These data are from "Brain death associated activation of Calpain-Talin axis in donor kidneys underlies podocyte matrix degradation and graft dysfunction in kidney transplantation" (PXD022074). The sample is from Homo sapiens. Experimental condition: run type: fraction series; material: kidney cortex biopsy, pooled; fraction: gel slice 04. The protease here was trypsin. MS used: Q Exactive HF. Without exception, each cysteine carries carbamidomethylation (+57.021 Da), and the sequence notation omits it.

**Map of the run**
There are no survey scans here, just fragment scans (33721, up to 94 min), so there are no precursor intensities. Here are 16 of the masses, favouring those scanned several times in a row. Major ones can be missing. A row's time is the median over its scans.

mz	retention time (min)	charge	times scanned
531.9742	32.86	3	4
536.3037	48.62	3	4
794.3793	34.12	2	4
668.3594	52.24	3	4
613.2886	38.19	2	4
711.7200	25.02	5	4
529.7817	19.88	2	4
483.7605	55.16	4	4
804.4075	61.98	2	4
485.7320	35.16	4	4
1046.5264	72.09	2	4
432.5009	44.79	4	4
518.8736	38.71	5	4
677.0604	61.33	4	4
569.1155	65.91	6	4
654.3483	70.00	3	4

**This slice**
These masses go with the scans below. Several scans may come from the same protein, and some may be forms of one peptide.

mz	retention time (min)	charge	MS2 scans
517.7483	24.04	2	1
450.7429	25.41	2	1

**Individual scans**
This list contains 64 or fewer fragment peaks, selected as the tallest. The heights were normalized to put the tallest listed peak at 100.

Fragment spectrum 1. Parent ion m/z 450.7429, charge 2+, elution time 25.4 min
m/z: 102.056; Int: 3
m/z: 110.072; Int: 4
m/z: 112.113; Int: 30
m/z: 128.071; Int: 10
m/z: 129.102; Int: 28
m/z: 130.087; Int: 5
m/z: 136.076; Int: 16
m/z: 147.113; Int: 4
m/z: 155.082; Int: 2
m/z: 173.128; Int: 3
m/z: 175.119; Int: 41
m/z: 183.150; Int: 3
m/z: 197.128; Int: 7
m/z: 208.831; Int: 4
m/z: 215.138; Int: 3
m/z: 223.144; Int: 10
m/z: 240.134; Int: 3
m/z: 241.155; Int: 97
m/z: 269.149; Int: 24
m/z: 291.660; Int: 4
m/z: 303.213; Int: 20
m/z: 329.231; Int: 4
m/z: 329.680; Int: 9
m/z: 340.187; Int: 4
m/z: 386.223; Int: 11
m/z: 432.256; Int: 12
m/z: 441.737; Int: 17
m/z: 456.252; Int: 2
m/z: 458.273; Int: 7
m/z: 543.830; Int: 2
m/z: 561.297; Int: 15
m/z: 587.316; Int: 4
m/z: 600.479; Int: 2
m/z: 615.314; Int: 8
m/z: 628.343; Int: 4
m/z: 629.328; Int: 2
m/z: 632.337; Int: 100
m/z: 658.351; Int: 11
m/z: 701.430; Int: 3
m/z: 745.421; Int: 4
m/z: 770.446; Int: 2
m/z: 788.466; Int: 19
Explained peaks: 175.12 = y1, 303.21 = y2, 432.26 = y3, 561.30 = y4, 340.19 = b3, 183.15 = a2, 441.74 = p-H2O^2, 102.06 = imm E
Possible sequences:
* IPEEEKR	0.85

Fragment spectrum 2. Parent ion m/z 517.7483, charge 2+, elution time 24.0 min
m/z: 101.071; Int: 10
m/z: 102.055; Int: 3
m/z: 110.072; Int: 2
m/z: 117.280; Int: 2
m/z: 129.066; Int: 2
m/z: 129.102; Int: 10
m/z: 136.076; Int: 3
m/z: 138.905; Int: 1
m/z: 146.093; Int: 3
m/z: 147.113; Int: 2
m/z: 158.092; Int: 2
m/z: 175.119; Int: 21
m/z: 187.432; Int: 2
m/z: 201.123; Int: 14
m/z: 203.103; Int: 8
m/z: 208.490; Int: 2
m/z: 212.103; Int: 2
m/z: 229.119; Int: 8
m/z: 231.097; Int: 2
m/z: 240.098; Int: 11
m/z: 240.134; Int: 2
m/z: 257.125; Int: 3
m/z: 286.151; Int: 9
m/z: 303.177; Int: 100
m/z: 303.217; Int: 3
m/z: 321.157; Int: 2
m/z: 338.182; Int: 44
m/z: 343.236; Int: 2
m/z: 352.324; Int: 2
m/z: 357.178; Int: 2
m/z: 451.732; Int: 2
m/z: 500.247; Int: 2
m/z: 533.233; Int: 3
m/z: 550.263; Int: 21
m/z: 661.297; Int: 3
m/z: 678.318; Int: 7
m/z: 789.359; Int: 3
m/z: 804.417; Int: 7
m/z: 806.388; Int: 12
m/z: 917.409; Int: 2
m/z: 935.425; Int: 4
Explained peaks: 175.12 = y1, 338.18 = y2, 550.26 = y4, 678.32 = y5, 806.39 = y6, 935.43 = y7, 229.12 = b2, 357.18 = b3, 158.09 = y1-NH3, 321.16 = y2-NH3, 533.23 = y4-NH3, 661.30 = y5-NH3, 789.36 = y6-NH3, 917.41 = y7-H2O, 201.12 = a2, 257.13 = internal QQ, 101.07 = imm Q, 102.06 = imm E, 136.08 = imm Y
Possible sequences:
* VEQQPDYR	0.99

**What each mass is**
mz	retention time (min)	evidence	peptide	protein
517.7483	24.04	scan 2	VEQQPDYR	AFDN
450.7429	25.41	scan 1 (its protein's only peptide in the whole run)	IPEEEKR	ITGA10 (rests on one peptide)